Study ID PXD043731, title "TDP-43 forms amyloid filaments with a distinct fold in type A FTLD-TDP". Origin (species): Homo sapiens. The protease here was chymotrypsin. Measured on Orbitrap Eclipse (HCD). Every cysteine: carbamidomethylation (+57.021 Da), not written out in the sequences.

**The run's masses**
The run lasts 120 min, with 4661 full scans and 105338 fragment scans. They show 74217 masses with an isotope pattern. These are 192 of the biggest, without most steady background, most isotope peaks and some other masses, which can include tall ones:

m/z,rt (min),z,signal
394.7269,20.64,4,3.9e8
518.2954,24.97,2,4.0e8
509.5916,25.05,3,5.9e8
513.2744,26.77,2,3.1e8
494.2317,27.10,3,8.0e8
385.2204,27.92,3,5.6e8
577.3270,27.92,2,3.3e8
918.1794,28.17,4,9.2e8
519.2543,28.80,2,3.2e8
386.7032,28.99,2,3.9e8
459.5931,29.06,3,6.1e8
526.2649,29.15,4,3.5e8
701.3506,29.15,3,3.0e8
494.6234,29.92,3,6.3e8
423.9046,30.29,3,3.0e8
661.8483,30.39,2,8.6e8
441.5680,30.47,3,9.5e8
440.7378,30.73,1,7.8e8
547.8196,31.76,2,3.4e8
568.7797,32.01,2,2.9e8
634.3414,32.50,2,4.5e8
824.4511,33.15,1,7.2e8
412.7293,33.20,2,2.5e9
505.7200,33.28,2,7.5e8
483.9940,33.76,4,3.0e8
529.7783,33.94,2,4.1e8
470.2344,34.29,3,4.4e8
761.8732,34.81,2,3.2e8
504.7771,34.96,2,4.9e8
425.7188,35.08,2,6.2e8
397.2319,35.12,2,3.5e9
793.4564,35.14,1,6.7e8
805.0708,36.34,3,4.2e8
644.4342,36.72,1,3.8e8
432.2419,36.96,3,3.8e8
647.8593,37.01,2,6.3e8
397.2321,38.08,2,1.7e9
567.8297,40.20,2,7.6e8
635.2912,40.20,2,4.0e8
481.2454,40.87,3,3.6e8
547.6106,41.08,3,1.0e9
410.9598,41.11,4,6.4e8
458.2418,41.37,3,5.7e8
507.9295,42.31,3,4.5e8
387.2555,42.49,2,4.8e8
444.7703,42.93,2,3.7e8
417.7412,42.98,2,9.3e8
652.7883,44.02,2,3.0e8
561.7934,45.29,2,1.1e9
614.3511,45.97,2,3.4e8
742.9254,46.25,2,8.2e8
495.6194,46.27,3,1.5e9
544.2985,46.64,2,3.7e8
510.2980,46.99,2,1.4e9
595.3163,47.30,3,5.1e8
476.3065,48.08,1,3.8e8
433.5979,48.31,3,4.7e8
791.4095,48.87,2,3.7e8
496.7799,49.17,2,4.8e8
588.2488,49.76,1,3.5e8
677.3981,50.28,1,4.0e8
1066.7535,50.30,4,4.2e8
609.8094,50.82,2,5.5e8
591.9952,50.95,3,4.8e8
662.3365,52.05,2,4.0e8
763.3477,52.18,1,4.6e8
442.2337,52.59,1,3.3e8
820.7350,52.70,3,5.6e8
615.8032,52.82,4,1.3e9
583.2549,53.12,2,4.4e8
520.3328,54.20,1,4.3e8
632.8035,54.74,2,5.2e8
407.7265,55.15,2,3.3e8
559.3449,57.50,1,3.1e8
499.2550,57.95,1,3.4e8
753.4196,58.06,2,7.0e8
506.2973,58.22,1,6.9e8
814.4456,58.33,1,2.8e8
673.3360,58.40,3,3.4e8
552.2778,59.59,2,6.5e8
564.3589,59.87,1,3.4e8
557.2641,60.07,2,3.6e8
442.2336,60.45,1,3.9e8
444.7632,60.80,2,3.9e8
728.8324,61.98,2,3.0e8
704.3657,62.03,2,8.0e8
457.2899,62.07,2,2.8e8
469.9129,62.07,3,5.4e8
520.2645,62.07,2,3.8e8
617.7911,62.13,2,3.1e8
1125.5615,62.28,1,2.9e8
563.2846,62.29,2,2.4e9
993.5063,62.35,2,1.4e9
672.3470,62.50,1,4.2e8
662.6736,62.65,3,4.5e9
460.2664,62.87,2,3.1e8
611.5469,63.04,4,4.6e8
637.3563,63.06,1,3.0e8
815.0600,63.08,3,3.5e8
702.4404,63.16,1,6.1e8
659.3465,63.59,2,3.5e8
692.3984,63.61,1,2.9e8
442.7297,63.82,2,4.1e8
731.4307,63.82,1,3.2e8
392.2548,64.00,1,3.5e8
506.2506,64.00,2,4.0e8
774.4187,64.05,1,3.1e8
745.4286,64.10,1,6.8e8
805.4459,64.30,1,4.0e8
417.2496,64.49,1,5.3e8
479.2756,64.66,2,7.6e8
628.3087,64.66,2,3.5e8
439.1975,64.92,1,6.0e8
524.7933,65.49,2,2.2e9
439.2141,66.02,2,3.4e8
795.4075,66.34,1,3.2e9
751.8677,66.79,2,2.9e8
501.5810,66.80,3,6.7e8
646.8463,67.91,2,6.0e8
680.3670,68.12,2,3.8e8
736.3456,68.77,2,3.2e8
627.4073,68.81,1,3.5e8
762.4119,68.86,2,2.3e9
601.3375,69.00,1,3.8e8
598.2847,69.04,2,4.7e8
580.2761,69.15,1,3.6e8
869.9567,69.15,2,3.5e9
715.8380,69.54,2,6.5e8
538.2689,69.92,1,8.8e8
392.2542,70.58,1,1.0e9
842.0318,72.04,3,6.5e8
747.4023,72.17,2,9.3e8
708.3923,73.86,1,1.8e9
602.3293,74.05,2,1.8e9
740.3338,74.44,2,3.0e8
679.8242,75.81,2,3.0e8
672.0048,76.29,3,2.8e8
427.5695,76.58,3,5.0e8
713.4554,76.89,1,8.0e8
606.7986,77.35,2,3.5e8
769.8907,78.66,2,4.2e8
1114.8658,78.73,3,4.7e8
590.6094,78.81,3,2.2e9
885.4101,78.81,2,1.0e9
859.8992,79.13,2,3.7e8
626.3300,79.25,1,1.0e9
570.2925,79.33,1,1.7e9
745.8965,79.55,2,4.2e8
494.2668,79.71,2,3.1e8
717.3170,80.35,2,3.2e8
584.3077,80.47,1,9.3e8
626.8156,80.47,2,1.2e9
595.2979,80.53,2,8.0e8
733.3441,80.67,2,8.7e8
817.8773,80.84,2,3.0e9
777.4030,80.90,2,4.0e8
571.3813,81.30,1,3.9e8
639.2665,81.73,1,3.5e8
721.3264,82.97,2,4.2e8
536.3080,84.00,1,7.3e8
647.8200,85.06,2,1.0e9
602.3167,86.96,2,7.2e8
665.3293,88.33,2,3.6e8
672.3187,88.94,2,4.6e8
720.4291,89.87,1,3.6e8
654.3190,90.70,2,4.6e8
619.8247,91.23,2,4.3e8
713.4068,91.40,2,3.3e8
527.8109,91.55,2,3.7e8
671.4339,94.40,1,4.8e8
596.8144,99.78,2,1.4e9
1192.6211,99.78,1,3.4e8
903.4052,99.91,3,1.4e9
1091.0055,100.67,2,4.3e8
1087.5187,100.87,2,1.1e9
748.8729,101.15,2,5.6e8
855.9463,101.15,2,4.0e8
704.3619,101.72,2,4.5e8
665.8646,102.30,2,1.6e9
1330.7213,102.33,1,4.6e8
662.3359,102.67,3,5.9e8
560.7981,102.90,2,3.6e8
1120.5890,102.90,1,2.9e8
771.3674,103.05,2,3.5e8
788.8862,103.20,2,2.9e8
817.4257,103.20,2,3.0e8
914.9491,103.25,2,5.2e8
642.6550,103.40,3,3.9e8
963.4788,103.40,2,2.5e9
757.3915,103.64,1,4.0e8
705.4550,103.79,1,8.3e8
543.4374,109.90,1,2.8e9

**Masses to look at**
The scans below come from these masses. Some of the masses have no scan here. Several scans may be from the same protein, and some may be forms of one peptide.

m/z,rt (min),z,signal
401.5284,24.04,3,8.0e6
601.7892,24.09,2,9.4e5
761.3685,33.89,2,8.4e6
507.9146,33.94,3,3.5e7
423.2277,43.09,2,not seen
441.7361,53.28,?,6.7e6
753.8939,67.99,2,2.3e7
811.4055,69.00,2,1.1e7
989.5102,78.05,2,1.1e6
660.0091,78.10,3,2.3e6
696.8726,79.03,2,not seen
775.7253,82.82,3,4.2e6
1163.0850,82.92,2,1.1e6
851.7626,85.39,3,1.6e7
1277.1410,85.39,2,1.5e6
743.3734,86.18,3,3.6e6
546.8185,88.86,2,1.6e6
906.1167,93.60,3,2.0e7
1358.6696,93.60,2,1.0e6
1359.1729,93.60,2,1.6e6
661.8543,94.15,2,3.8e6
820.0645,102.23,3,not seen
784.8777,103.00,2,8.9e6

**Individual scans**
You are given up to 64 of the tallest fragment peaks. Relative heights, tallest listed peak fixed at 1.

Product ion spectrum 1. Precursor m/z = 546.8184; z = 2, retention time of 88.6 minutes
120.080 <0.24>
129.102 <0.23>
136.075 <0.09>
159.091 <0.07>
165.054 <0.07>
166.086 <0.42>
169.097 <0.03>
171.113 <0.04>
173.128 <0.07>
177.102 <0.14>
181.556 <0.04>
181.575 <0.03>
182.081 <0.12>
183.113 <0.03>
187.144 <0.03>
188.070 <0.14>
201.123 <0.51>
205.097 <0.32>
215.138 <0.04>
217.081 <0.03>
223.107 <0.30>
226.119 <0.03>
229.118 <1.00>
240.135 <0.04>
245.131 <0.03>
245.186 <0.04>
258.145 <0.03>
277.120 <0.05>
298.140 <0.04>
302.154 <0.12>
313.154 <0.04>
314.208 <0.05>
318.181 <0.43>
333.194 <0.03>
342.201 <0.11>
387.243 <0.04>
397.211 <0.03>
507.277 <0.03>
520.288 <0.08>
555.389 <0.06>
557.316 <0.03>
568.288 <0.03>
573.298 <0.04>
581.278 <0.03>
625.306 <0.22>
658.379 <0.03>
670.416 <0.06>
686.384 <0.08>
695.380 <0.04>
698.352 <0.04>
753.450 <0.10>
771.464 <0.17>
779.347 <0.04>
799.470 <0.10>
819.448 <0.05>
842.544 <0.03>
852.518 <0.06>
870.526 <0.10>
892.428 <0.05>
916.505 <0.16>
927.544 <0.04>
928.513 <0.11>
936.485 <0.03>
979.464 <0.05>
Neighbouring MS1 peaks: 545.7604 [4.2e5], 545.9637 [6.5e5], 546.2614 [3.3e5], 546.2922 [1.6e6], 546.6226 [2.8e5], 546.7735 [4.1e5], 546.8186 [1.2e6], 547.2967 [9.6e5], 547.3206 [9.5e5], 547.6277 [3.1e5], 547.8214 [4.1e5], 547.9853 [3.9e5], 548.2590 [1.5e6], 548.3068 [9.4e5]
Interpreted peaks:
- y1, 166.09
- y2, 223.11
- b5, 555.39
- b6, 670.42
- b7, 771.46
- b8, 870.53
- b9, 927.54
- y2-H2O, 205.10
- b7-H2O, 753.45
- b8-H2O, 852.52
- int TVG-H2O, 240.14
- int TVG, 258.15
- int TIV, 314.21
- Imm-F, 120.08
Best match: KLTIVDTVGF - 99%

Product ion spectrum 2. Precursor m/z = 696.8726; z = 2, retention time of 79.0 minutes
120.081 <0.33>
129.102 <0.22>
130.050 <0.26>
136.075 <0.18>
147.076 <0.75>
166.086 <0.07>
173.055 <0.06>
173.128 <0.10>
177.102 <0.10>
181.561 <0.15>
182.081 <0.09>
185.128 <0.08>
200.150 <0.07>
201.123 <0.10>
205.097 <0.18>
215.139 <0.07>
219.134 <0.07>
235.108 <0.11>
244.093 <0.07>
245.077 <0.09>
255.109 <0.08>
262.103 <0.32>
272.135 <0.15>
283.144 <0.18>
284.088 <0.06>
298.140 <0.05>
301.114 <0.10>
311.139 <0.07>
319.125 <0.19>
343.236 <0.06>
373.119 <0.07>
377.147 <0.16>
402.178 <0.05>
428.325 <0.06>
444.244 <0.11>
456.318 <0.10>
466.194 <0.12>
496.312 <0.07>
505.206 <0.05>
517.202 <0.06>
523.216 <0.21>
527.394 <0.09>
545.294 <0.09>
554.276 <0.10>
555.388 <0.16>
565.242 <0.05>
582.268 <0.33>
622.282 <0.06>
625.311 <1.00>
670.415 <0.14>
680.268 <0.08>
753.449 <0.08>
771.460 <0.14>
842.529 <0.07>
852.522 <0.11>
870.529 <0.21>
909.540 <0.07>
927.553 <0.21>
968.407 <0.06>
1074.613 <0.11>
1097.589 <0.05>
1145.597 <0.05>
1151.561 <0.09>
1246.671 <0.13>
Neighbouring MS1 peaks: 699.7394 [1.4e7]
Relative to scan 1, this peptide measures about 300.11 Da heavier. Shared peaks include scan 1's b5, b6, b7, b8 and b9. Shifted by that mass: scan 1's y1 to 466.19 (y4 here), y2 to 523.22 (y5 here).
Interpreted peaks:
- y1, 147.08
- y2, 262.10
- y3, 319.13
- y4, 466.19
- y5, 523.22
- y6, 622.28
- y11, 1151.56
- b3, 343.24
- b4, 456.32
- b5, 555.39
- b6, 670.42
- b7, 771.46
- b8, 870.53
- b9, 927.55
- b10, 1074.61
- b12, 1246.67
- y1-NH3, 130.05
- y2-H2O, 244.09
- y2-NH3, 245.08
- y3-H2O, 301.11
- y5-H2O, 505.21
- b7-H2O, 753.45
- b8-H2O, 852.52
- b9-H2O, 909.54
- a4, 428.33
- a5, 527.39
- a8, 842.53
- int GD, 173.06
- int TV-CO, 173.13
- int GF-CO, 177.10
- int TV, 201.12
- int GF, 205.10
- int LT, 215.14
- int GFGD, 377.15
- Imm-F, 120.08
Best match: KLTIVDTVGFGDQ - 99%

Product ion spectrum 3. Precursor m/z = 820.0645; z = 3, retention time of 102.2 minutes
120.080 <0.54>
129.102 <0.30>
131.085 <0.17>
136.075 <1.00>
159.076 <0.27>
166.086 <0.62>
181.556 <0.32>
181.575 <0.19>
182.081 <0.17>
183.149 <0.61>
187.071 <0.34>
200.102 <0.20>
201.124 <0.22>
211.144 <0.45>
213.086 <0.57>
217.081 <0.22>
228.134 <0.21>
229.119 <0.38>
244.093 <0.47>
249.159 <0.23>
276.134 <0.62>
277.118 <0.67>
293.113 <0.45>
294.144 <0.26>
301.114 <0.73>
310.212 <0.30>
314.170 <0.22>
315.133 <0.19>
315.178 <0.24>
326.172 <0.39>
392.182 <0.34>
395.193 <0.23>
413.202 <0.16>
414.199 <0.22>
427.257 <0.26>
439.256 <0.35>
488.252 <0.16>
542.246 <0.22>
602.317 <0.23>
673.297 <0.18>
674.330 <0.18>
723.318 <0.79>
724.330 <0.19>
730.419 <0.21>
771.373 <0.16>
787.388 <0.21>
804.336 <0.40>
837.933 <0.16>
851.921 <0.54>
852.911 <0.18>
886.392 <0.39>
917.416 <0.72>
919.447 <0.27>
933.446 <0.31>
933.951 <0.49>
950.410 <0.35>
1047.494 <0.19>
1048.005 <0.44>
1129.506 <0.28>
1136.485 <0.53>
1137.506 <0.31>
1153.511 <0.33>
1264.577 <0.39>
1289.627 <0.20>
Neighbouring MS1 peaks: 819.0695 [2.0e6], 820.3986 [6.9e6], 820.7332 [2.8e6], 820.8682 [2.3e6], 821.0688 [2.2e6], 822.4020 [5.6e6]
Interpreted peaks:
- y1, 166.09
- y2, 294.14
- b3, 301.11
- b4, 414.20
- b7, 771.37
- b8, 886.39
- b10, 1136.49
- b11, 1264.58
- b14^2+, 787.39
- b15^2+, 851.92
- b16^2+, 933.45
- b18^2+, 1047.49
- y2-H2O, 276.13
- y2-NH3, 277.12
- int PIV, 310.21
- int VEY, 392.18
- int PIVE, 439.26
- int PIVEY, 602.32
- Imm-F, 120.08
- Imm-Y, 136.08
- b16^2+ M+1, 933.95
Best match: GDQINKDDSYKPIVEYIDAQF - 99%

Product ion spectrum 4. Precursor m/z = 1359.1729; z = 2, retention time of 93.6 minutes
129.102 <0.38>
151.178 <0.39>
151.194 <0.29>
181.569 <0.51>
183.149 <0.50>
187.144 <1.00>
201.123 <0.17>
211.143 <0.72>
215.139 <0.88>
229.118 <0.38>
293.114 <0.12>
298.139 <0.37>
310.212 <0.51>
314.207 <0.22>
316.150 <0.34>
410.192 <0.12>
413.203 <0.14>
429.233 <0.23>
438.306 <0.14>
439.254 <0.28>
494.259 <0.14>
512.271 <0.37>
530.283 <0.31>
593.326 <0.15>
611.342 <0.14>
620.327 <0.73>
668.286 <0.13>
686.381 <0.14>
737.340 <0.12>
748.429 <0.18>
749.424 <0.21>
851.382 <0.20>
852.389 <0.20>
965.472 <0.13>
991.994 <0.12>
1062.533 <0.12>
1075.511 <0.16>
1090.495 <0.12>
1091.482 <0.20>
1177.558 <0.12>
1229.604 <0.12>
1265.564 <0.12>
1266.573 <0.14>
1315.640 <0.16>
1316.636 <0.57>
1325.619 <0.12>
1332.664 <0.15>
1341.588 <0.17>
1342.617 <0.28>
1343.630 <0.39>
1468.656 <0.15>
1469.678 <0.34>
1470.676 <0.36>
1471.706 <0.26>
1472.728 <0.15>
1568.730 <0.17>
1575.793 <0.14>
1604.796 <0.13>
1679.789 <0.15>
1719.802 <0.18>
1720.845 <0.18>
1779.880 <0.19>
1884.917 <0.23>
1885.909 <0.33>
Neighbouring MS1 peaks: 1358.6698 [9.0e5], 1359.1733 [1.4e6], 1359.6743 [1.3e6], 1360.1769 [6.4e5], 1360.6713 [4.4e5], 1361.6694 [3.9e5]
Interpreted peaks:
- y3, 410.19
- y5, 620.33
- y6, 748.43
- b2, 215.14
- b3, 314.21
- b4, 429.23
- b5, 530.28
- b7, 686.38
- y2-H2O, 293.11
- b5-H2O, 512.27
- b6-H2O, 611.34
- b12-NH3, 1229.60
- b13-NH3, 1343.63
- a2, 187.14
- int VDT-H2O, 298.14
- int PIV, 310.21
- int VDT, 316.15
- int KPIV, 438.31
- int PIVE, 439.25
Best match: TIVDTVGFGDQINKDDSYKPIVEY selected as M+1 - 55%; or TIVDTVGFGDQIN(deam)KDDSYKPIVEY - 35%
A deamidated peptide is hard to tell from a heavier isotope of the unmodified one.

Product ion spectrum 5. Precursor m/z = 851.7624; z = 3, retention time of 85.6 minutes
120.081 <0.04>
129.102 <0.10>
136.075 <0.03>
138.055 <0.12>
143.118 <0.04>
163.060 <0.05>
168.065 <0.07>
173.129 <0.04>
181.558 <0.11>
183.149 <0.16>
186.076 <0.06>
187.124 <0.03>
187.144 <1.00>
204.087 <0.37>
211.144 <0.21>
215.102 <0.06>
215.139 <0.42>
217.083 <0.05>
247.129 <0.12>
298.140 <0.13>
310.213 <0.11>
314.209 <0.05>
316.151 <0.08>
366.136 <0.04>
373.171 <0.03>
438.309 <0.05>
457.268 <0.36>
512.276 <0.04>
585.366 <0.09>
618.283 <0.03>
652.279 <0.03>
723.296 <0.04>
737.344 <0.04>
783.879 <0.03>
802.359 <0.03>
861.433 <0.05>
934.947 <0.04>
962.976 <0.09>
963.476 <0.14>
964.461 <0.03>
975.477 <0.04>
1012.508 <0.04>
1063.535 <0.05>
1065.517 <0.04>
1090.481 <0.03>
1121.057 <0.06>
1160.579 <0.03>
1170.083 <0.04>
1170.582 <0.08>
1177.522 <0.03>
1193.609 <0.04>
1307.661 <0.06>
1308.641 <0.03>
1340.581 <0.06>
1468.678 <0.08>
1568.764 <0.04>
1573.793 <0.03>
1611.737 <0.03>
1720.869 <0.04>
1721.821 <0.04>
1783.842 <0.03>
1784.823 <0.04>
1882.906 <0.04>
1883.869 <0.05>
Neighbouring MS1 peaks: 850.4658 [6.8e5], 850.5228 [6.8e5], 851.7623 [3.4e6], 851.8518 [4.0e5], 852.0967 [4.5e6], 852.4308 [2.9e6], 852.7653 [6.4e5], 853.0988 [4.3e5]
Interpreted peaks:
- y2, 247.13
- y4, 457.27
- y5, 585.37
- y9, 1065.52
- y10, 1193.61
- y11, 1307.66
- y15, 1720.87
- y17^2+, 962.98
- y18^2+, 1012.51
- y21^2+, 1170.08
- b2, 215.14
- b3, 314.21
- b5-H2O, 512.28
- a2, 187.14
- int PI-CO, 183.15
- int PI, 211.14
- int VD, 215.10
- int DT, 217.08
- int VDT-H2O, 298.14
- int PIV, 310.21
- int VDT, 316.15
- int DTVG, 373.17
- int KPIV, 438.31
- Imm-F, 120.08
- Imm-Y, 136.08
- y17^2+ M+1, 963.48
- y21^2+ M+1, 1170.58
Best match: TIVDTVGFGDQINKDDSYKPIVE - 99%

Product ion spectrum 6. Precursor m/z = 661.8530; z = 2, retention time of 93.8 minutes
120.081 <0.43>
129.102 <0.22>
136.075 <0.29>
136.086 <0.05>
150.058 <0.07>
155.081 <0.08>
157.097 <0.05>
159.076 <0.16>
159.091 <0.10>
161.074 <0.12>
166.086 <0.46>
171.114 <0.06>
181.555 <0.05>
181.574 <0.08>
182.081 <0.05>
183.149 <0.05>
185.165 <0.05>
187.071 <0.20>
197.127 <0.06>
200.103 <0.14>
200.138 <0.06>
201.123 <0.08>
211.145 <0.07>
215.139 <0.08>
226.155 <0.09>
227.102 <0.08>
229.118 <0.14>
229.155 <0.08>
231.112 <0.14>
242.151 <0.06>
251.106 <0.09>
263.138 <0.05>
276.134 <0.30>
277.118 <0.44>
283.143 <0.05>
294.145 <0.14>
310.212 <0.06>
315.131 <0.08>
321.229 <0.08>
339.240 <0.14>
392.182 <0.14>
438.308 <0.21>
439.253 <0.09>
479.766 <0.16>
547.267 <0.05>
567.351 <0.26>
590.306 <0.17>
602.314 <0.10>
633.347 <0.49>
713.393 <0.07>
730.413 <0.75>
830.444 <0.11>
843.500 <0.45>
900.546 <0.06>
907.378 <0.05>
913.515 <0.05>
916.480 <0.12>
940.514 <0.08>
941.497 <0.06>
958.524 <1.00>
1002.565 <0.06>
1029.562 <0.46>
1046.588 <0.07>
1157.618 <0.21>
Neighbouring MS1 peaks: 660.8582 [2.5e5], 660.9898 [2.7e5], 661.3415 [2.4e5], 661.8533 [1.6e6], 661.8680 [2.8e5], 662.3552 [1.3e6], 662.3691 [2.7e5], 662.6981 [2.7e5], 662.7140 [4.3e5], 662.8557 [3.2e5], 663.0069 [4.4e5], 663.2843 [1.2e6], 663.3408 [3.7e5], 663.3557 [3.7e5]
Against scan 3, the neutral mass is about 1135.48 Da lighter. Shared peaks include that scan's y1 and y2. Moved by the same mass, divided by the ion's charge: scan 3's b18^2+ to 479.77 (b8^2+ here).
Interpreted peaks:
- y1, 166.09
- y2, 294.15
- b2, 226.16
- b3, 339.24
- b4, 438.31
- b5, 567.35
- b6, 730.41
- b7, 843.50
- b8, 958.52
- b8^2+, 479.77
- b9, 1029.56
- b10, 1157.62
- y2-H2O, 276.13
- y2-NH3, 277.12
- b3-H2O, 321.23
- b6-NH3, 713.39
- b8-H2O, 940.51
- b8-NH3, 941.50
- int DA-CO, 159.08
- int PI-CO, 183.15
- int DA, 187.07
- int AQ, 200.10
- int VE-CO, 201.12
- int PI, 211.15
- int VE, 229.12
- int PIV, 310.21
- int DAQ, 315.13
- int VEY, 392.18
- int PIVE, 439.25
- int PIVEY, 602.31
- Imm-F, 120.08
- Imm-Y, 136.08
Best match: KPIVEYIDAQF - 99%

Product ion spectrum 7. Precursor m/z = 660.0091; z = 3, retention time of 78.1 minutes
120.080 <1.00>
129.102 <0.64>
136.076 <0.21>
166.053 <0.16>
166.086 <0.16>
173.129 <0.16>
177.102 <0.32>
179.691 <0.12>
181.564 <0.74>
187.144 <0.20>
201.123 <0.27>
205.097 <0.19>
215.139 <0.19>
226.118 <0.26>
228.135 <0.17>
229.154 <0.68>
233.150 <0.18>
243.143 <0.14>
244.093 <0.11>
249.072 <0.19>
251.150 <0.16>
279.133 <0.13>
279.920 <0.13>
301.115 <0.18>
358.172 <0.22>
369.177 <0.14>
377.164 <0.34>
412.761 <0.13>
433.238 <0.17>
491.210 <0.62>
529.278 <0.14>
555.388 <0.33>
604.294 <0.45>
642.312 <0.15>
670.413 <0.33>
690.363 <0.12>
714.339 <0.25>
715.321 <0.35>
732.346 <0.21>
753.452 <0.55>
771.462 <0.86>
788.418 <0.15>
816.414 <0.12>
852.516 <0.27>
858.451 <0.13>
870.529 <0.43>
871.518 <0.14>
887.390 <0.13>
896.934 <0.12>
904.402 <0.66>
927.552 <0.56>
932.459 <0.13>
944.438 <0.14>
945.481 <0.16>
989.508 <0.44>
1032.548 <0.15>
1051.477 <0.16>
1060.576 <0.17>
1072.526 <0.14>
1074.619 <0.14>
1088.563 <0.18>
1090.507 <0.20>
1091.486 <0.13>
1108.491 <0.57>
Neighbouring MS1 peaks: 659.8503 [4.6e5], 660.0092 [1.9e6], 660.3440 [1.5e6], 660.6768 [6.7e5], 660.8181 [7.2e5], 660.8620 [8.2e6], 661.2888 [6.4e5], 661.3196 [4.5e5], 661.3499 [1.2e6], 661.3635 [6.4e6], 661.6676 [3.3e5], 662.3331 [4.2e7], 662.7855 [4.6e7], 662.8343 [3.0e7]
Compared with scan 2, this peptide measures about 585.27 Da heavier. Recurring here: scan 2's b5, b6, b7, b8, b9 and b10. Moved by the same mass: scan 2's y1 to 732.35 (y6 here), y3 to 904.40 (y8 here), y4 to 1051.48 (y9 here), y5 to 1108.49 (y10 here).
Interpreted peaks:
- y2, 249.07
- y3, 377.16
- y4, 491.21
- y5, 604.29
- y6, 732.35
- y8, 904.40
- y9, 1051.48
- y10, 1108.49
- b5, 555.39
- b6, 670.41
- b7, 771.46
- b8, 870.53
- b9, 927.55
- b10, 1074.62
- y6-H2O, 714.34
- y6-NH3, 715.32
- b7-H2O, 753.45
- b8-H2O, 852.52
- prec^2+, 989.51
- int TV-CO, 173.13
- int GF-CO, 177.10
- int LT-CO, 187.14
- int TV, 201.12
- int GF, 205.10
- int LT, 215.14
- int IN, 228.14
- int DQ, 244.09
- int GDQ, 301.12
- int NKD, 358.17
- Imm-F, 120.08
Best match: KLTIVDTVGFGDQINKDD - 99%

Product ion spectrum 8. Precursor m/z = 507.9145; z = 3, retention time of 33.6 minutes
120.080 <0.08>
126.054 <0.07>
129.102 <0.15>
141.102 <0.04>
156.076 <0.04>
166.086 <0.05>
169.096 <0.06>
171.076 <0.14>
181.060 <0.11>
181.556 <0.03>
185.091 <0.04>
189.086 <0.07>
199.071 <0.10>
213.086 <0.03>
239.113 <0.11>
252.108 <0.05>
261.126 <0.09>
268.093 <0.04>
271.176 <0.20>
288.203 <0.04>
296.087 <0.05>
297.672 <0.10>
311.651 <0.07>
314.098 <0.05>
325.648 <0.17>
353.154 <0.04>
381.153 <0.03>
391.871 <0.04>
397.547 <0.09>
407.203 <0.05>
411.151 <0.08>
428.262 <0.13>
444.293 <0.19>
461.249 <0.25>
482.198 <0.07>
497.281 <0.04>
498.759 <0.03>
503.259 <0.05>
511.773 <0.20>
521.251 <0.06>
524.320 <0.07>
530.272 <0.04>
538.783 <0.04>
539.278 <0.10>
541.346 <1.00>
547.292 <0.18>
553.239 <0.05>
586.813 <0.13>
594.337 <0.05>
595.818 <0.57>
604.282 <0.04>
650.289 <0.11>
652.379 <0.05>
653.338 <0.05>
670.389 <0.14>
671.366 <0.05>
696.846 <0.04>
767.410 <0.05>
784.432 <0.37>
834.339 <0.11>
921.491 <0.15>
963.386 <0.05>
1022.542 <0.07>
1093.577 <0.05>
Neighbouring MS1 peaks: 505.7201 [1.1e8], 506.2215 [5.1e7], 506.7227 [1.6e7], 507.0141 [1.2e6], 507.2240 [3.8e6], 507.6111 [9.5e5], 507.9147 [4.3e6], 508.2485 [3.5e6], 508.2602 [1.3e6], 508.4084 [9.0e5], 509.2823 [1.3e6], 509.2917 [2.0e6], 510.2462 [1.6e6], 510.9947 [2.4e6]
Interpreted peaks:
- y2, 288.20
- y4, 444.29
- y5, 541.35
- y5^2+, 271.18
- y6, 670.39
- y7, 784.43
- y8, 921.49
- y8^2+, 461.25
- y9, 1022.54
- y9^2+, 511.77
- y10, 1093.58
- y10^2+, 547.29
- y11^2+, 595.82
- y11^3+, 397.55
- y12^2+, 653.34
- y13^2+, 696.85
- y5-NH3, 524.32
- y6-H2O, 652.38
- y7-NH3, 767.41
- y9-NH3^2+, 503.26
- y10-NH3^2+, 538.78
- y11-H2O^2+, 586.81
- b2-H2O, 199.07
- b3-H2O, 314.10
- b4-H2O, 411.15
- b8-H2O, 834.34
- b9-H2O, 963.39
- b9-H2O^2+, 482.20
- a2, 189.09
- int PA-CO, 141.10
- int PA, 169.10
- int DP-CO, 185.09
- int DP, 213.09
- int TH, 239.11
- int HN, 252.11
- int THN, 353.15
- int HNE, 381.15
- int PATH, 407.20
- int PATHNE, 650.29
Best match: ESDPATHNEPGVRL - 99%

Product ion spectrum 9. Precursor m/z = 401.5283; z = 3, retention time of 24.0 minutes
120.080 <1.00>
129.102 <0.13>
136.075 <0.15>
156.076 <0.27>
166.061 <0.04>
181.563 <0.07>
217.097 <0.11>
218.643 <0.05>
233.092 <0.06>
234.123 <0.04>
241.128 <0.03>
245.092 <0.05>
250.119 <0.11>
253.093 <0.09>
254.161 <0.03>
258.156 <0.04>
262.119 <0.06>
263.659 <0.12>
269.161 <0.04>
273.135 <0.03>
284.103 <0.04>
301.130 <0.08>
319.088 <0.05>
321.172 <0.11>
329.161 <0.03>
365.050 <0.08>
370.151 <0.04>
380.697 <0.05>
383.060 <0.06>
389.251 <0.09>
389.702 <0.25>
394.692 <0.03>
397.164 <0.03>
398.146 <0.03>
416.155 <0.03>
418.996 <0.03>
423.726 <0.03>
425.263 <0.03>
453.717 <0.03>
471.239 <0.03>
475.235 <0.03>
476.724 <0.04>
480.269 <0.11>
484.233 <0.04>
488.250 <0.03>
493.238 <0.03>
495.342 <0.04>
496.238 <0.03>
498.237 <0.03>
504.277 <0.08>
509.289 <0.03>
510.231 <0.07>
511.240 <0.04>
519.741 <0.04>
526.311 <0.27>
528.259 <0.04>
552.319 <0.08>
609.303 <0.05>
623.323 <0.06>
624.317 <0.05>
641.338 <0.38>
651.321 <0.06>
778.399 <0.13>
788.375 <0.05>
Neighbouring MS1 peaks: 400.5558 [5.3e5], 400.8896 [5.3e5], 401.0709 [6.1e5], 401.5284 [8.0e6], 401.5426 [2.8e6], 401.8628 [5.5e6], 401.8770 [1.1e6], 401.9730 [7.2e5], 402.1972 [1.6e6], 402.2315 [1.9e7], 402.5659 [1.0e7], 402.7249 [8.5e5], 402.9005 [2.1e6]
Interpreted peaks:
- y1, 156.08
- y2, 269.16
- y3, 425.26
- y4, 526.31
- y4^2+, 263.66
- y5, 641.34
- y5^2+, 321.17
- y6, 778.40
- y6^2+, 389.70
- y8^2+, 528.26
- b2, 262.12
- y4-NH3, 509.29
- y5-H2O, 623.32
- y5-NH3, 624.32
- y6-H2O^2+, 380.70
- y8-NH3^2+, 519.74
- b2-NH3, 245.09
- a2, 234.12
- int HD, 253.09
- int TR, 258.16
- int YH-CO, 273.14
- int YH, 301.13
- int YHD, 416.16
- Imm-F, 120.08
- Imm-Y, 136.08
Best match: FNYHDTRIH - 99%

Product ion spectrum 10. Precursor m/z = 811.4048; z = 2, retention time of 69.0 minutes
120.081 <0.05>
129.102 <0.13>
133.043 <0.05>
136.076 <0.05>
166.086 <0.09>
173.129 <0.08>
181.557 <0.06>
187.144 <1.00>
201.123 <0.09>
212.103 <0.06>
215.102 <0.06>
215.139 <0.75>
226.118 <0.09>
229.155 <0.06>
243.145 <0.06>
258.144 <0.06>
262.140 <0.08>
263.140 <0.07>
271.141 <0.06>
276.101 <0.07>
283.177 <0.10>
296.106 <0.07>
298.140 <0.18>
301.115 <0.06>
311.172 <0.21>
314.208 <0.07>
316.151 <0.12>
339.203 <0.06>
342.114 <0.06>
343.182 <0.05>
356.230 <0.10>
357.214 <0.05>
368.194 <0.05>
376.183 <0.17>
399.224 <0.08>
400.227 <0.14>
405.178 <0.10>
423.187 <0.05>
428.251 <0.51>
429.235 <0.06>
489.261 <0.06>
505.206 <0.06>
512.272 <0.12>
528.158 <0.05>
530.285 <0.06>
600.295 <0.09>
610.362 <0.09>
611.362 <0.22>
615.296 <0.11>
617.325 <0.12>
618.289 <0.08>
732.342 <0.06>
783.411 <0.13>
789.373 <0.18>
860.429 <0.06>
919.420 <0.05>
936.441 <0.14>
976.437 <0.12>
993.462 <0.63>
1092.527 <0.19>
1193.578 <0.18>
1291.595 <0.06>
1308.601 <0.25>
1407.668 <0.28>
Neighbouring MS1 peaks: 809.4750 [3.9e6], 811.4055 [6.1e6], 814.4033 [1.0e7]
Relative to scan 5, the neutral mass is about 931.47 Da lighter. Shared peaks include scan 5's b2 and b3. Shifted by that mass: that scan's y10 to 262.14 (y2 here), y11 to 376.18 (y3 here).
Interpreted peaks:
- y2, 262.14
- y3, 376.18
- y4, 489.26
- y5, 617.33
- y6, 732.34
- y7, 789.37
- y8, 936.44
- y9, 993.46
- y10, 1092.53
- y11, 1193.58
- y12, 1308.60
- y13, 1407.67
- b2, 215.14
- b3, 314.21
- b4, 429.24
- b5, 530.29
- y5-NH3, 600.30
- y8-NH3, 919.42
- y9-NH3, 976.44
- y12-NH3, 1291.60
- b5-H2O, 512.27
- a2, 187.14
- int TV-CO, 173.13
- int TV, 201.12
- int VD, 215.10
- int NK, 243.15
- int TVG, 258.14
- int VDT-H2O, 298.14
- int GDQ, 301.12
- int VDT, 316.15
- int INK, 356.23
- Imm-F, 120.08
Best match: TIVDTVGFGDQINKD - 99%

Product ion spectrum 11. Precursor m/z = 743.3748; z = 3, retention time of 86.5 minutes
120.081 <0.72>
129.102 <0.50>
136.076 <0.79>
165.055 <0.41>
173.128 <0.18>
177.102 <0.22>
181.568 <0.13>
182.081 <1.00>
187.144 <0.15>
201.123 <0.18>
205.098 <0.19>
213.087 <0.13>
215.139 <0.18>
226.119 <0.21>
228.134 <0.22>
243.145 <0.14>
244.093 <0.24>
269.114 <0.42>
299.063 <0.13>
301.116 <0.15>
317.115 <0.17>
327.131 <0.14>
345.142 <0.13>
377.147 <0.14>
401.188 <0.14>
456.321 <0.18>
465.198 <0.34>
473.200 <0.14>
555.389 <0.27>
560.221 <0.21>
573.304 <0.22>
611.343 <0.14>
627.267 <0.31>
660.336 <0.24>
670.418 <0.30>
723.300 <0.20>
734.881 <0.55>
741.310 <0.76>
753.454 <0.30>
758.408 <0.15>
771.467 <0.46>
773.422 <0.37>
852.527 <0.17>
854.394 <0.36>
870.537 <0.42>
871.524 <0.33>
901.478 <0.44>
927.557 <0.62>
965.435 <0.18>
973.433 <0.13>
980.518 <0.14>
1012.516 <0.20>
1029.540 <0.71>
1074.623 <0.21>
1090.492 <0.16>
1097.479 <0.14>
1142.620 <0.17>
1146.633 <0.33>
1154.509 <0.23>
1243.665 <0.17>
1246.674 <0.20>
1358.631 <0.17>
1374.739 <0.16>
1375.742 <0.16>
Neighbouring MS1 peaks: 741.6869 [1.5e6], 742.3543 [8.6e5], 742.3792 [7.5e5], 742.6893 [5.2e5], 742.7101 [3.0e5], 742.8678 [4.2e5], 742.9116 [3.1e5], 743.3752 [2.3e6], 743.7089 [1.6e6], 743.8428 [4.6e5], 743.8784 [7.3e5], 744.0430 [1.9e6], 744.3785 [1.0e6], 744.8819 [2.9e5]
Relative to scan 7, the neutral mass is about 250.10 Da heavier. Shared peaks include that scan's b5, b6, b7, b8, b9 and b10. Moved by the same mass: scan 7's y3 to 627.27 (y5 here), y4 to 741.31 (y6 here), y5 to 854.39 (y7 here), y8 to 1154.51 (y10 here).
Interpreted peaks:
- y1, 182.08
- y2, 269.11
- y5, 627.27
- y6, 741.31
- y7, 854.39
- y9, 1097.48
- y10, 1154.51
- b4, 456.32
- b5, 555.39
- b6, 670.42
- b7, 771.47
- b8, 870.54
- b9, 927.56
- b10, 1074.62
- b12, 1246.67
- b13, 1374.74
- b18^2+, 980.52
- y6-H2O, 723.30
- y8-NH3, 965.44
- b7-H2O, 753.45
- b8-H2O, 852.53
- int TV-CO, 173.13
- int GF-CO, 177.10
- int LT-CO, 187.14
- int TV, 201.12
- int GF, 205.10
- int LT, 215.14
- int IN, 228.13
- int NK, 243.15
- int DQ, 244.09
- int GDQ, 301.12
- int GFGD, 377.15
- int NKDD, 473.20
- Imm-F, 120.08
- Imm-Y, 136.08
- b13 M+1, 1375.74
Best match: KLTIVDTVGFGDQINKDDSY - 99%

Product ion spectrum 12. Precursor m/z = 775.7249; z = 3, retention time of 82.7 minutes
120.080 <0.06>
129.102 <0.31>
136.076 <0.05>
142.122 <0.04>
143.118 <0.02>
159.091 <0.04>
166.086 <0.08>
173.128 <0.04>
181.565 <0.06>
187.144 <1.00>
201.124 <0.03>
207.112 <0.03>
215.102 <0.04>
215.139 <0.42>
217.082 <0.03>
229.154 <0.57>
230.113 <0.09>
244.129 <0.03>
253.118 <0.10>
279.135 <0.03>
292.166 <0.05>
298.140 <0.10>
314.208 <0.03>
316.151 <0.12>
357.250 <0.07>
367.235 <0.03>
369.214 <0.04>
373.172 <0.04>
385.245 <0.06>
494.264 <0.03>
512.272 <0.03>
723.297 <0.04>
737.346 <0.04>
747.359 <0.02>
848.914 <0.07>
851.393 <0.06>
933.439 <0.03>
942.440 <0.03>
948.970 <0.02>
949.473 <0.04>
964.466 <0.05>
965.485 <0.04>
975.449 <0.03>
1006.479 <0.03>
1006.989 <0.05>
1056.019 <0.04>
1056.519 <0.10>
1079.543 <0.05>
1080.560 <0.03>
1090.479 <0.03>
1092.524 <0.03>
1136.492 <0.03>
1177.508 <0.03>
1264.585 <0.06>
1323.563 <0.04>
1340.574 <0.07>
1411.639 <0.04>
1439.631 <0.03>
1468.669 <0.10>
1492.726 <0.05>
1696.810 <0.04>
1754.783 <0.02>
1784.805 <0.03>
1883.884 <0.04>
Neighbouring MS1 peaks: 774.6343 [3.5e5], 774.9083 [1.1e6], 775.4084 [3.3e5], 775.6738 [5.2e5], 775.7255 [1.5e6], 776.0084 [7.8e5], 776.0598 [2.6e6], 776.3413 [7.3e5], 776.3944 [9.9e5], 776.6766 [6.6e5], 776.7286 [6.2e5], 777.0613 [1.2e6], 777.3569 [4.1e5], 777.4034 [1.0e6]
Compared with scan 5, the neutral mass is about 228.11 Da lighter. Recurring here: scan 5's b2 and b3. Shifted by that mass: scan 5's y4 to 229.15 (y2 here), y5 to 357.25 (y3 here), y10 to 965.49 (y8 here), y11 to 1079.54 (y9 here), y15 to 1492.73 (y13 here).
Interpreted peaks:
- y2, 229.15
- y3, 357.25
- y8, 965.49
- y9, 1079.54
- y13, 1492.73
- y15, 1696.81
- y15^2+, 848.91
- y17^2+, 948.97
- y18^2+, 1006.48
- y19^2+, 1056.02
- b2, 215.14
- b3, 314.21
- b5-H2O, 512.27
- b16-NH3^2+, 851.39
- a2, 187.14
- int TV-CO, 173.13
- int TV, 201.12
- int VD, 215.10
- int DT, 217.08
- int KD, 244.13
- int YK, 292.17
- int VDT-H2O, 298.14
- int VDT, 316.15
- int DTVG, 373.17
- Imm-F, 120.08
- Imm-Y, 136.08
- y17^2+ M+1, 949.47
- y18^2+ M+1, 1006.99
- y19^2+ M+1, 1056.52
Best match: TIVDTVGFGDQINKDDSYKPI - 90%

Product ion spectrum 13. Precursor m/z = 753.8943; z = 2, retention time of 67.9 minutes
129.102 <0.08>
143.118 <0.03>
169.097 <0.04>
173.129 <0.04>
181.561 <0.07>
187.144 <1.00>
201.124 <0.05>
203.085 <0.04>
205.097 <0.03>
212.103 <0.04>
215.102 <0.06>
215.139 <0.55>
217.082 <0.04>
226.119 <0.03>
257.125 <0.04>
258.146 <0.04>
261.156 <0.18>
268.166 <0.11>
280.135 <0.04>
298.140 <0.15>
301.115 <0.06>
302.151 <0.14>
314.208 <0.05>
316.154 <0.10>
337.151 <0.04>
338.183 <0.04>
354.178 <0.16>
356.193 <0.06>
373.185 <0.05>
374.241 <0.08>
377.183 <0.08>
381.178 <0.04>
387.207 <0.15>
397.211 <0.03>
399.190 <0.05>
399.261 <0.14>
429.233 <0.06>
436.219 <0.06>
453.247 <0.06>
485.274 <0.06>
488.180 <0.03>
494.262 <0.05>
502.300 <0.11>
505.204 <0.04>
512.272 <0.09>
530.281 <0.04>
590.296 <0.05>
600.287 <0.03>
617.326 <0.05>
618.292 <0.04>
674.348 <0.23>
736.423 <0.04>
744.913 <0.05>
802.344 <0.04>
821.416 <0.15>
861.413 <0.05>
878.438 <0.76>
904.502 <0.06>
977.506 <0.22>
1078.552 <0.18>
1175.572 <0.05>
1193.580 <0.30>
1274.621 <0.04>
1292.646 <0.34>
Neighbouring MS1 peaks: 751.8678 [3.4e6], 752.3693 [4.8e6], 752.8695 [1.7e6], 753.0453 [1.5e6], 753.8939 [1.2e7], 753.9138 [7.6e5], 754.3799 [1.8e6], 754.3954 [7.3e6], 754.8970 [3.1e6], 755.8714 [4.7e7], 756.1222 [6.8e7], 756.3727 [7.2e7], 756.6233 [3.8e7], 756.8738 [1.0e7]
Against scan 10, this peptide measures about 115.02 Da lighter. Shared peaks include scan 10's b2, b3, b4 and b5. Shifted by that mass: that scan's y3 to 261.16 (y2 here), y4 to 374.24 (y3 here), y5 to 502.30 (y4 here), y6 to 617.33 (y5 here), y7 to 674.35 (y6 here).
Interpreted peaks:
- y2, 261.16
- y3, 374.24
- y4, 502.30
- y5, 617.33
- y6, 674.35
- y7, 821.42
- y8, 878.44
- y9, 977.51
- y10, 1078.55
- y11, 1193.58
- y12, 1292.65
- b2, 215.14
- b3, 314.21
- b4, 429.23
- b5, 530.28
- y1-H2O, 129.10
- y4-NH3, 485.27
- y8-NH3, 861.41
- y11-H2O, 1175.57
- b5-H2O, 512.27
- a2, 187.14
- int TV-CO, 173.13
- int TV, 201.12
- int GF, 205.10
- int VD, 215.10
- int DT, 217.08
- int TVG, 258.15
- int GDQ, 301.12
- int QIN, 356.19
Best match: TIVDTVGFGDQINK - 99%

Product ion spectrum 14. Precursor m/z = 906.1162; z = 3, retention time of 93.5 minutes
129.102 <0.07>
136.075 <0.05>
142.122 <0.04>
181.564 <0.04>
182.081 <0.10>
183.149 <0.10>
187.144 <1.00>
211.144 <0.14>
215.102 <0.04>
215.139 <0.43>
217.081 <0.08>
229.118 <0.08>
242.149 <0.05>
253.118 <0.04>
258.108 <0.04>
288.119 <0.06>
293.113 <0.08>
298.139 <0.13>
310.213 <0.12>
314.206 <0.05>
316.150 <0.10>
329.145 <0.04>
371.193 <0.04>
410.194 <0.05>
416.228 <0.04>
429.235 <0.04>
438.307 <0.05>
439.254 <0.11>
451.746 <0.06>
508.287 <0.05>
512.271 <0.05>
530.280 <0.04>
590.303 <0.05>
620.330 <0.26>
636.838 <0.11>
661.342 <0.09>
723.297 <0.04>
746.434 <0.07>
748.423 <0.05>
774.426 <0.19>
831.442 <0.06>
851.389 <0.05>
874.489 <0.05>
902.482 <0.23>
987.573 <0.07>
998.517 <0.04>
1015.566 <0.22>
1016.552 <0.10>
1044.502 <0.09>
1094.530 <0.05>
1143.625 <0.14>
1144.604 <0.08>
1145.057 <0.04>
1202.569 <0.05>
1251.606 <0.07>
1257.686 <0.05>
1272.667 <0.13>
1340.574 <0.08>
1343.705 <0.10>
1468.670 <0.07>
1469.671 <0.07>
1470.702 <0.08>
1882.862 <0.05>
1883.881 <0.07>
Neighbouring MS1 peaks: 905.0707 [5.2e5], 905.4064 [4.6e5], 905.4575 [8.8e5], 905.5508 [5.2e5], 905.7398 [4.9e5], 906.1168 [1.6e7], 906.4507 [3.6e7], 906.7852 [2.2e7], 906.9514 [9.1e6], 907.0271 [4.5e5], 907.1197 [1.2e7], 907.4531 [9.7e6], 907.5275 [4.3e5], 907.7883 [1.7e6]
Against scan 5, the neutral mass is about 163.06 Da heavier. Recurring here: scan 5's b2 and b3. Moved by the same mass, divided by the ion's charge: that scan's y2 to 410.19 (y3 here), y4 to 620.33 (y5 here), y5 to 748.42 (y6 here), y11 to 1470.70 (y12 here), y17^2+ to 1044.50 (y18^2+ here).
Interpreted peaks:
- y1, 182.08
- y3, 410.19
- y5, 620.33
- y6, 748.42
- y8, 998.52
- y12, 1470.70
- y16, 1883.88
- y18^2+, 1044.50
- y22^2+, 1251.61
- b2, 215.14
- b3, 314.21
- b4, 429.24
- b5, 530.28
- y2-H2O, 293.11
- b5-H2O, 512.27
- b16-NH3^2+, 851.39
- b21-H2O^2+, 1145.06
- a2, 187.14
- int PI-CO, 183.15
- int PI, 211.14
- int VD, 215.10
- int DT, 217.08
- int VE, 229.12
- int QI, 242.15
- int VDT-H2O, 298.14
- int PIV, 310.21
- int VDT, 316.15
- int KPIV, 438.31
- int PIVE, 439.25
- Imm-Y, 136.08
Best match: TIVDTVGFGDQINKDDSYKPIVEY - 99%
Likely also present: RFQSAAIGALQEASEAY [z=2] - y2 253.12, b5 590.30, b6 661.34, b7 774.43, b8 831.44, b9 902.48, b10 1015.57, b11 1143.63, b12 1272.67, b13 1343.71

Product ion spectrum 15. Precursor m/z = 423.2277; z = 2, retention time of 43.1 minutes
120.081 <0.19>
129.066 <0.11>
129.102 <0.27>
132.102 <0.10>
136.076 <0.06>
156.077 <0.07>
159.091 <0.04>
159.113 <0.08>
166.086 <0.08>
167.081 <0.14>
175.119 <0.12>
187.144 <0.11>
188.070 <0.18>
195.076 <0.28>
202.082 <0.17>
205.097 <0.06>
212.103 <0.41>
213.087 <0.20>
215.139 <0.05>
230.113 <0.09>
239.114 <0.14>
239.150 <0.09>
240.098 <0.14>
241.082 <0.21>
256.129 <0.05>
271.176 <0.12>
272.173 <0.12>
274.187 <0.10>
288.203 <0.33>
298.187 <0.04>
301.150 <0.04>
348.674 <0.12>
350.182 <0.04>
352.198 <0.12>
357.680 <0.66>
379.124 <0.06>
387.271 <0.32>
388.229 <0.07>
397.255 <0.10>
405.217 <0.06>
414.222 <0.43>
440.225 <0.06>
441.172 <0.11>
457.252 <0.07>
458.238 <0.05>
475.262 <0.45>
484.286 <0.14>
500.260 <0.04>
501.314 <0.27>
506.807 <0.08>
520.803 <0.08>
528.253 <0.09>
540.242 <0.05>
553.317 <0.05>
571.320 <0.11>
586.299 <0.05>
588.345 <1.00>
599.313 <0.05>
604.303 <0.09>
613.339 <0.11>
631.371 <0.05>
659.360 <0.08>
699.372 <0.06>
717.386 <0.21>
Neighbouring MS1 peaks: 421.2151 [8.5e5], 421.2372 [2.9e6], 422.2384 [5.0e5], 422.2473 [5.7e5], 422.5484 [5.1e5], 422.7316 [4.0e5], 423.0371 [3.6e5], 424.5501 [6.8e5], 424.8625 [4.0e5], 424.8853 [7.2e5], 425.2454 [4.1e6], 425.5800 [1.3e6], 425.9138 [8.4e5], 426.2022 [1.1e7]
Interpreted peaks:
- y1, 132.10
- y2, 288.20
- y3, 387.27
- y4, 501.31
- y5, 588.35
- y6, 717.39
- b6^2+, 357.68
- y2-NH3, 271.18
- y4-NH3, 484.29
- y5-NH3, 571.32
- y6-H2O, 699.37
- b2-H2O, 240.10
- b2-NH3, 241.08
- b4-H2O, 441.17
- b5-H2O, 540.24
- b6-H2O^2+, 348.67
- a2, 230.11
- prec-H2O^2+, 414.22
- int SN, 202.08
- int SNV, 301.15
- int SNVR, 457.25
Best match: QESNVRL - 99%

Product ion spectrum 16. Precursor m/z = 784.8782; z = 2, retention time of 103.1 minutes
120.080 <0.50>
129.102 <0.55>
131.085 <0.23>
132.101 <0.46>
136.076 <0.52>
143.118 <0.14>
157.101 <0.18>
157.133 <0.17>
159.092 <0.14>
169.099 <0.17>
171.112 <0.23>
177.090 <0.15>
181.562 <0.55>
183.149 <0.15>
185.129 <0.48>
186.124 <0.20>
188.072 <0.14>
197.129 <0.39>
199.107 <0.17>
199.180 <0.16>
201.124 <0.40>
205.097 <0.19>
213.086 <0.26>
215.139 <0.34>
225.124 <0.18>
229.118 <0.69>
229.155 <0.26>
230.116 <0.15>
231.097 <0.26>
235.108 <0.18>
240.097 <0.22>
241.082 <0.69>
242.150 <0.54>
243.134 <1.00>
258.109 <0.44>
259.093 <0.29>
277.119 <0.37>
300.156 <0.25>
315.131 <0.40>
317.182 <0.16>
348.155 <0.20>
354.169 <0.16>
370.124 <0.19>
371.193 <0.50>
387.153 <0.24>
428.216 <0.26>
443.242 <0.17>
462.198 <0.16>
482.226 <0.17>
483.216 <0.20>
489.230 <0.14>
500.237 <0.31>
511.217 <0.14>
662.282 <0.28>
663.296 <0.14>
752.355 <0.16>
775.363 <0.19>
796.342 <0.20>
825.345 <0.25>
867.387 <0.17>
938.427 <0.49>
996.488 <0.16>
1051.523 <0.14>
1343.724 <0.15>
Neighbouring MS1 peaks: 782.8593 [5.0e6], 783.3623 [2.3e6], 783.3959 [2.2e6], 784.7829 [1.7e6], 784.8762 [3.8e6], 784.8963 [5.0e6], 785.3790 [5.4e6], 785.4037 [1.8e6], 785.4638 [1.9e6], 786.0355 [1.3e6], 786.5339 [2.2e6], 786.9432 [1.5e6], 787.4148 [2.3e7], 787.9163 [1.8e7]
Interpreted peaks:
- y1, 132.10
- b2, 229.12
- b3, 300.16
- b4, 428.22
- b7, 775.36
- b8, 938.43
- y2-H2O, 243.13
- y4-H2O, 500.24
- a2, 201.12
- int DAQ, 315.13
- int FEA, 348.16
- int LQE, 371.19
- int QEE, 387.15
- int DAQF, 462.20
- int FEAY, 511.22
- Imm-F, 120.08
- Imm-Y, 136.08
Best match: IDAQFEAYLQEEL - 98%

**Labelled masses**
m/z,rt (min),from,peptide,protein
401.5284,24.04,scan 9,FNYHDTRIH,SEPTIN11
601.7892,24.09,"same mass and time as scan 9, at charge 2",FNYHDTRIH,SEPTIN11
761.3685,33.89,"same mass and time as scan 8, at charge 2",ESDPATHNEPGVRL,SEPTIN11
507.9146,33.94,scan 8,ESDPATHNEPGVRL,SEPTIN11
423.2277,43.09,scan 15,QESNVRL,SEPTIN11 (or a close relative)
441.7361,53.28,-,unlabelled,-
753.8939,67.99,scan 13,TIVDTVGFGDQINK,SEPTIN11
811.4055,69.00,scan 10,TIVDTVGFGDQINKD,SEPTIN11
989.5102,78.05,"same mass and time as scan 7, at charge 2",KLTIVDTVGFGDQINKDD,SEPTIN11
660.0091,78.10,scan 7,KLTIVDTVGFGDQINKDD,SEPTIN11
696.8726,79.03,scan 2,KLTIVDTVGFGDQ,SEPTIN11
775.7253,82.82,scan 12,TIVDTVGFGDQINKDDSYKPI,SEPTIN11
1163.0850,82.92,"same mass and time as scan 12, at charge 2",TIVDTVGFGDQINKDDSYKPI,SEPTIN11
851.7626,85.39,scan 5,TIVDTVGFGDQINKDDSYKPIVE,SEPTIN11
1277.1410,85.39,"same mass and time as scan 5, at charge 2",TIVDTVGFGDQINKDDSYKPIVE,SEPTIN11
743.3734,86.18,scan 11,KLTIVDTVGFGDQINKDDSY,SEPTIN11
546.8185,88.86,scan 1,KLTIVDTVGF,SEPTIN11
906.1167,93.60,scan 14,TIVDTVGFGDQINKDDSYKPIVEY,SEPTIN11
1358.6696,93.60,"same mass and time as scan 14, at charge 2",TIVDTVGFGDQINKDDSYKPIVEY,SEPTIN11
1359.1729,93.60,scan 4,TIVDTVGFGDQINKDDSYKPIVEY selected as M+1 (uncertain),SEPTIN11
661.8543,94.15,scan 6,KPIVEYIDAQF,SEPTIN11
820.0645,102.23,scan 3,GDQINKDDSYKPIVEYIDAQF,SEPTIN11
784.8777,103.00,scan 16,IDAQFEAYLQEEL,SEPTIN11 (or a close relative)

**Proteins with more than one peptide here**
- Scans 1, 2, 3, 4, 5, 6, 7, 8, 9, 10, 11, 12, 13, 14, 15 and 16: 15 peptides of Septin-11 (SEPTIN11, Q9NVA2). These scans cover residues 67-80, 88-133 and 140-148 of its 429 residues. 2 of the peptides could also come from a close relative.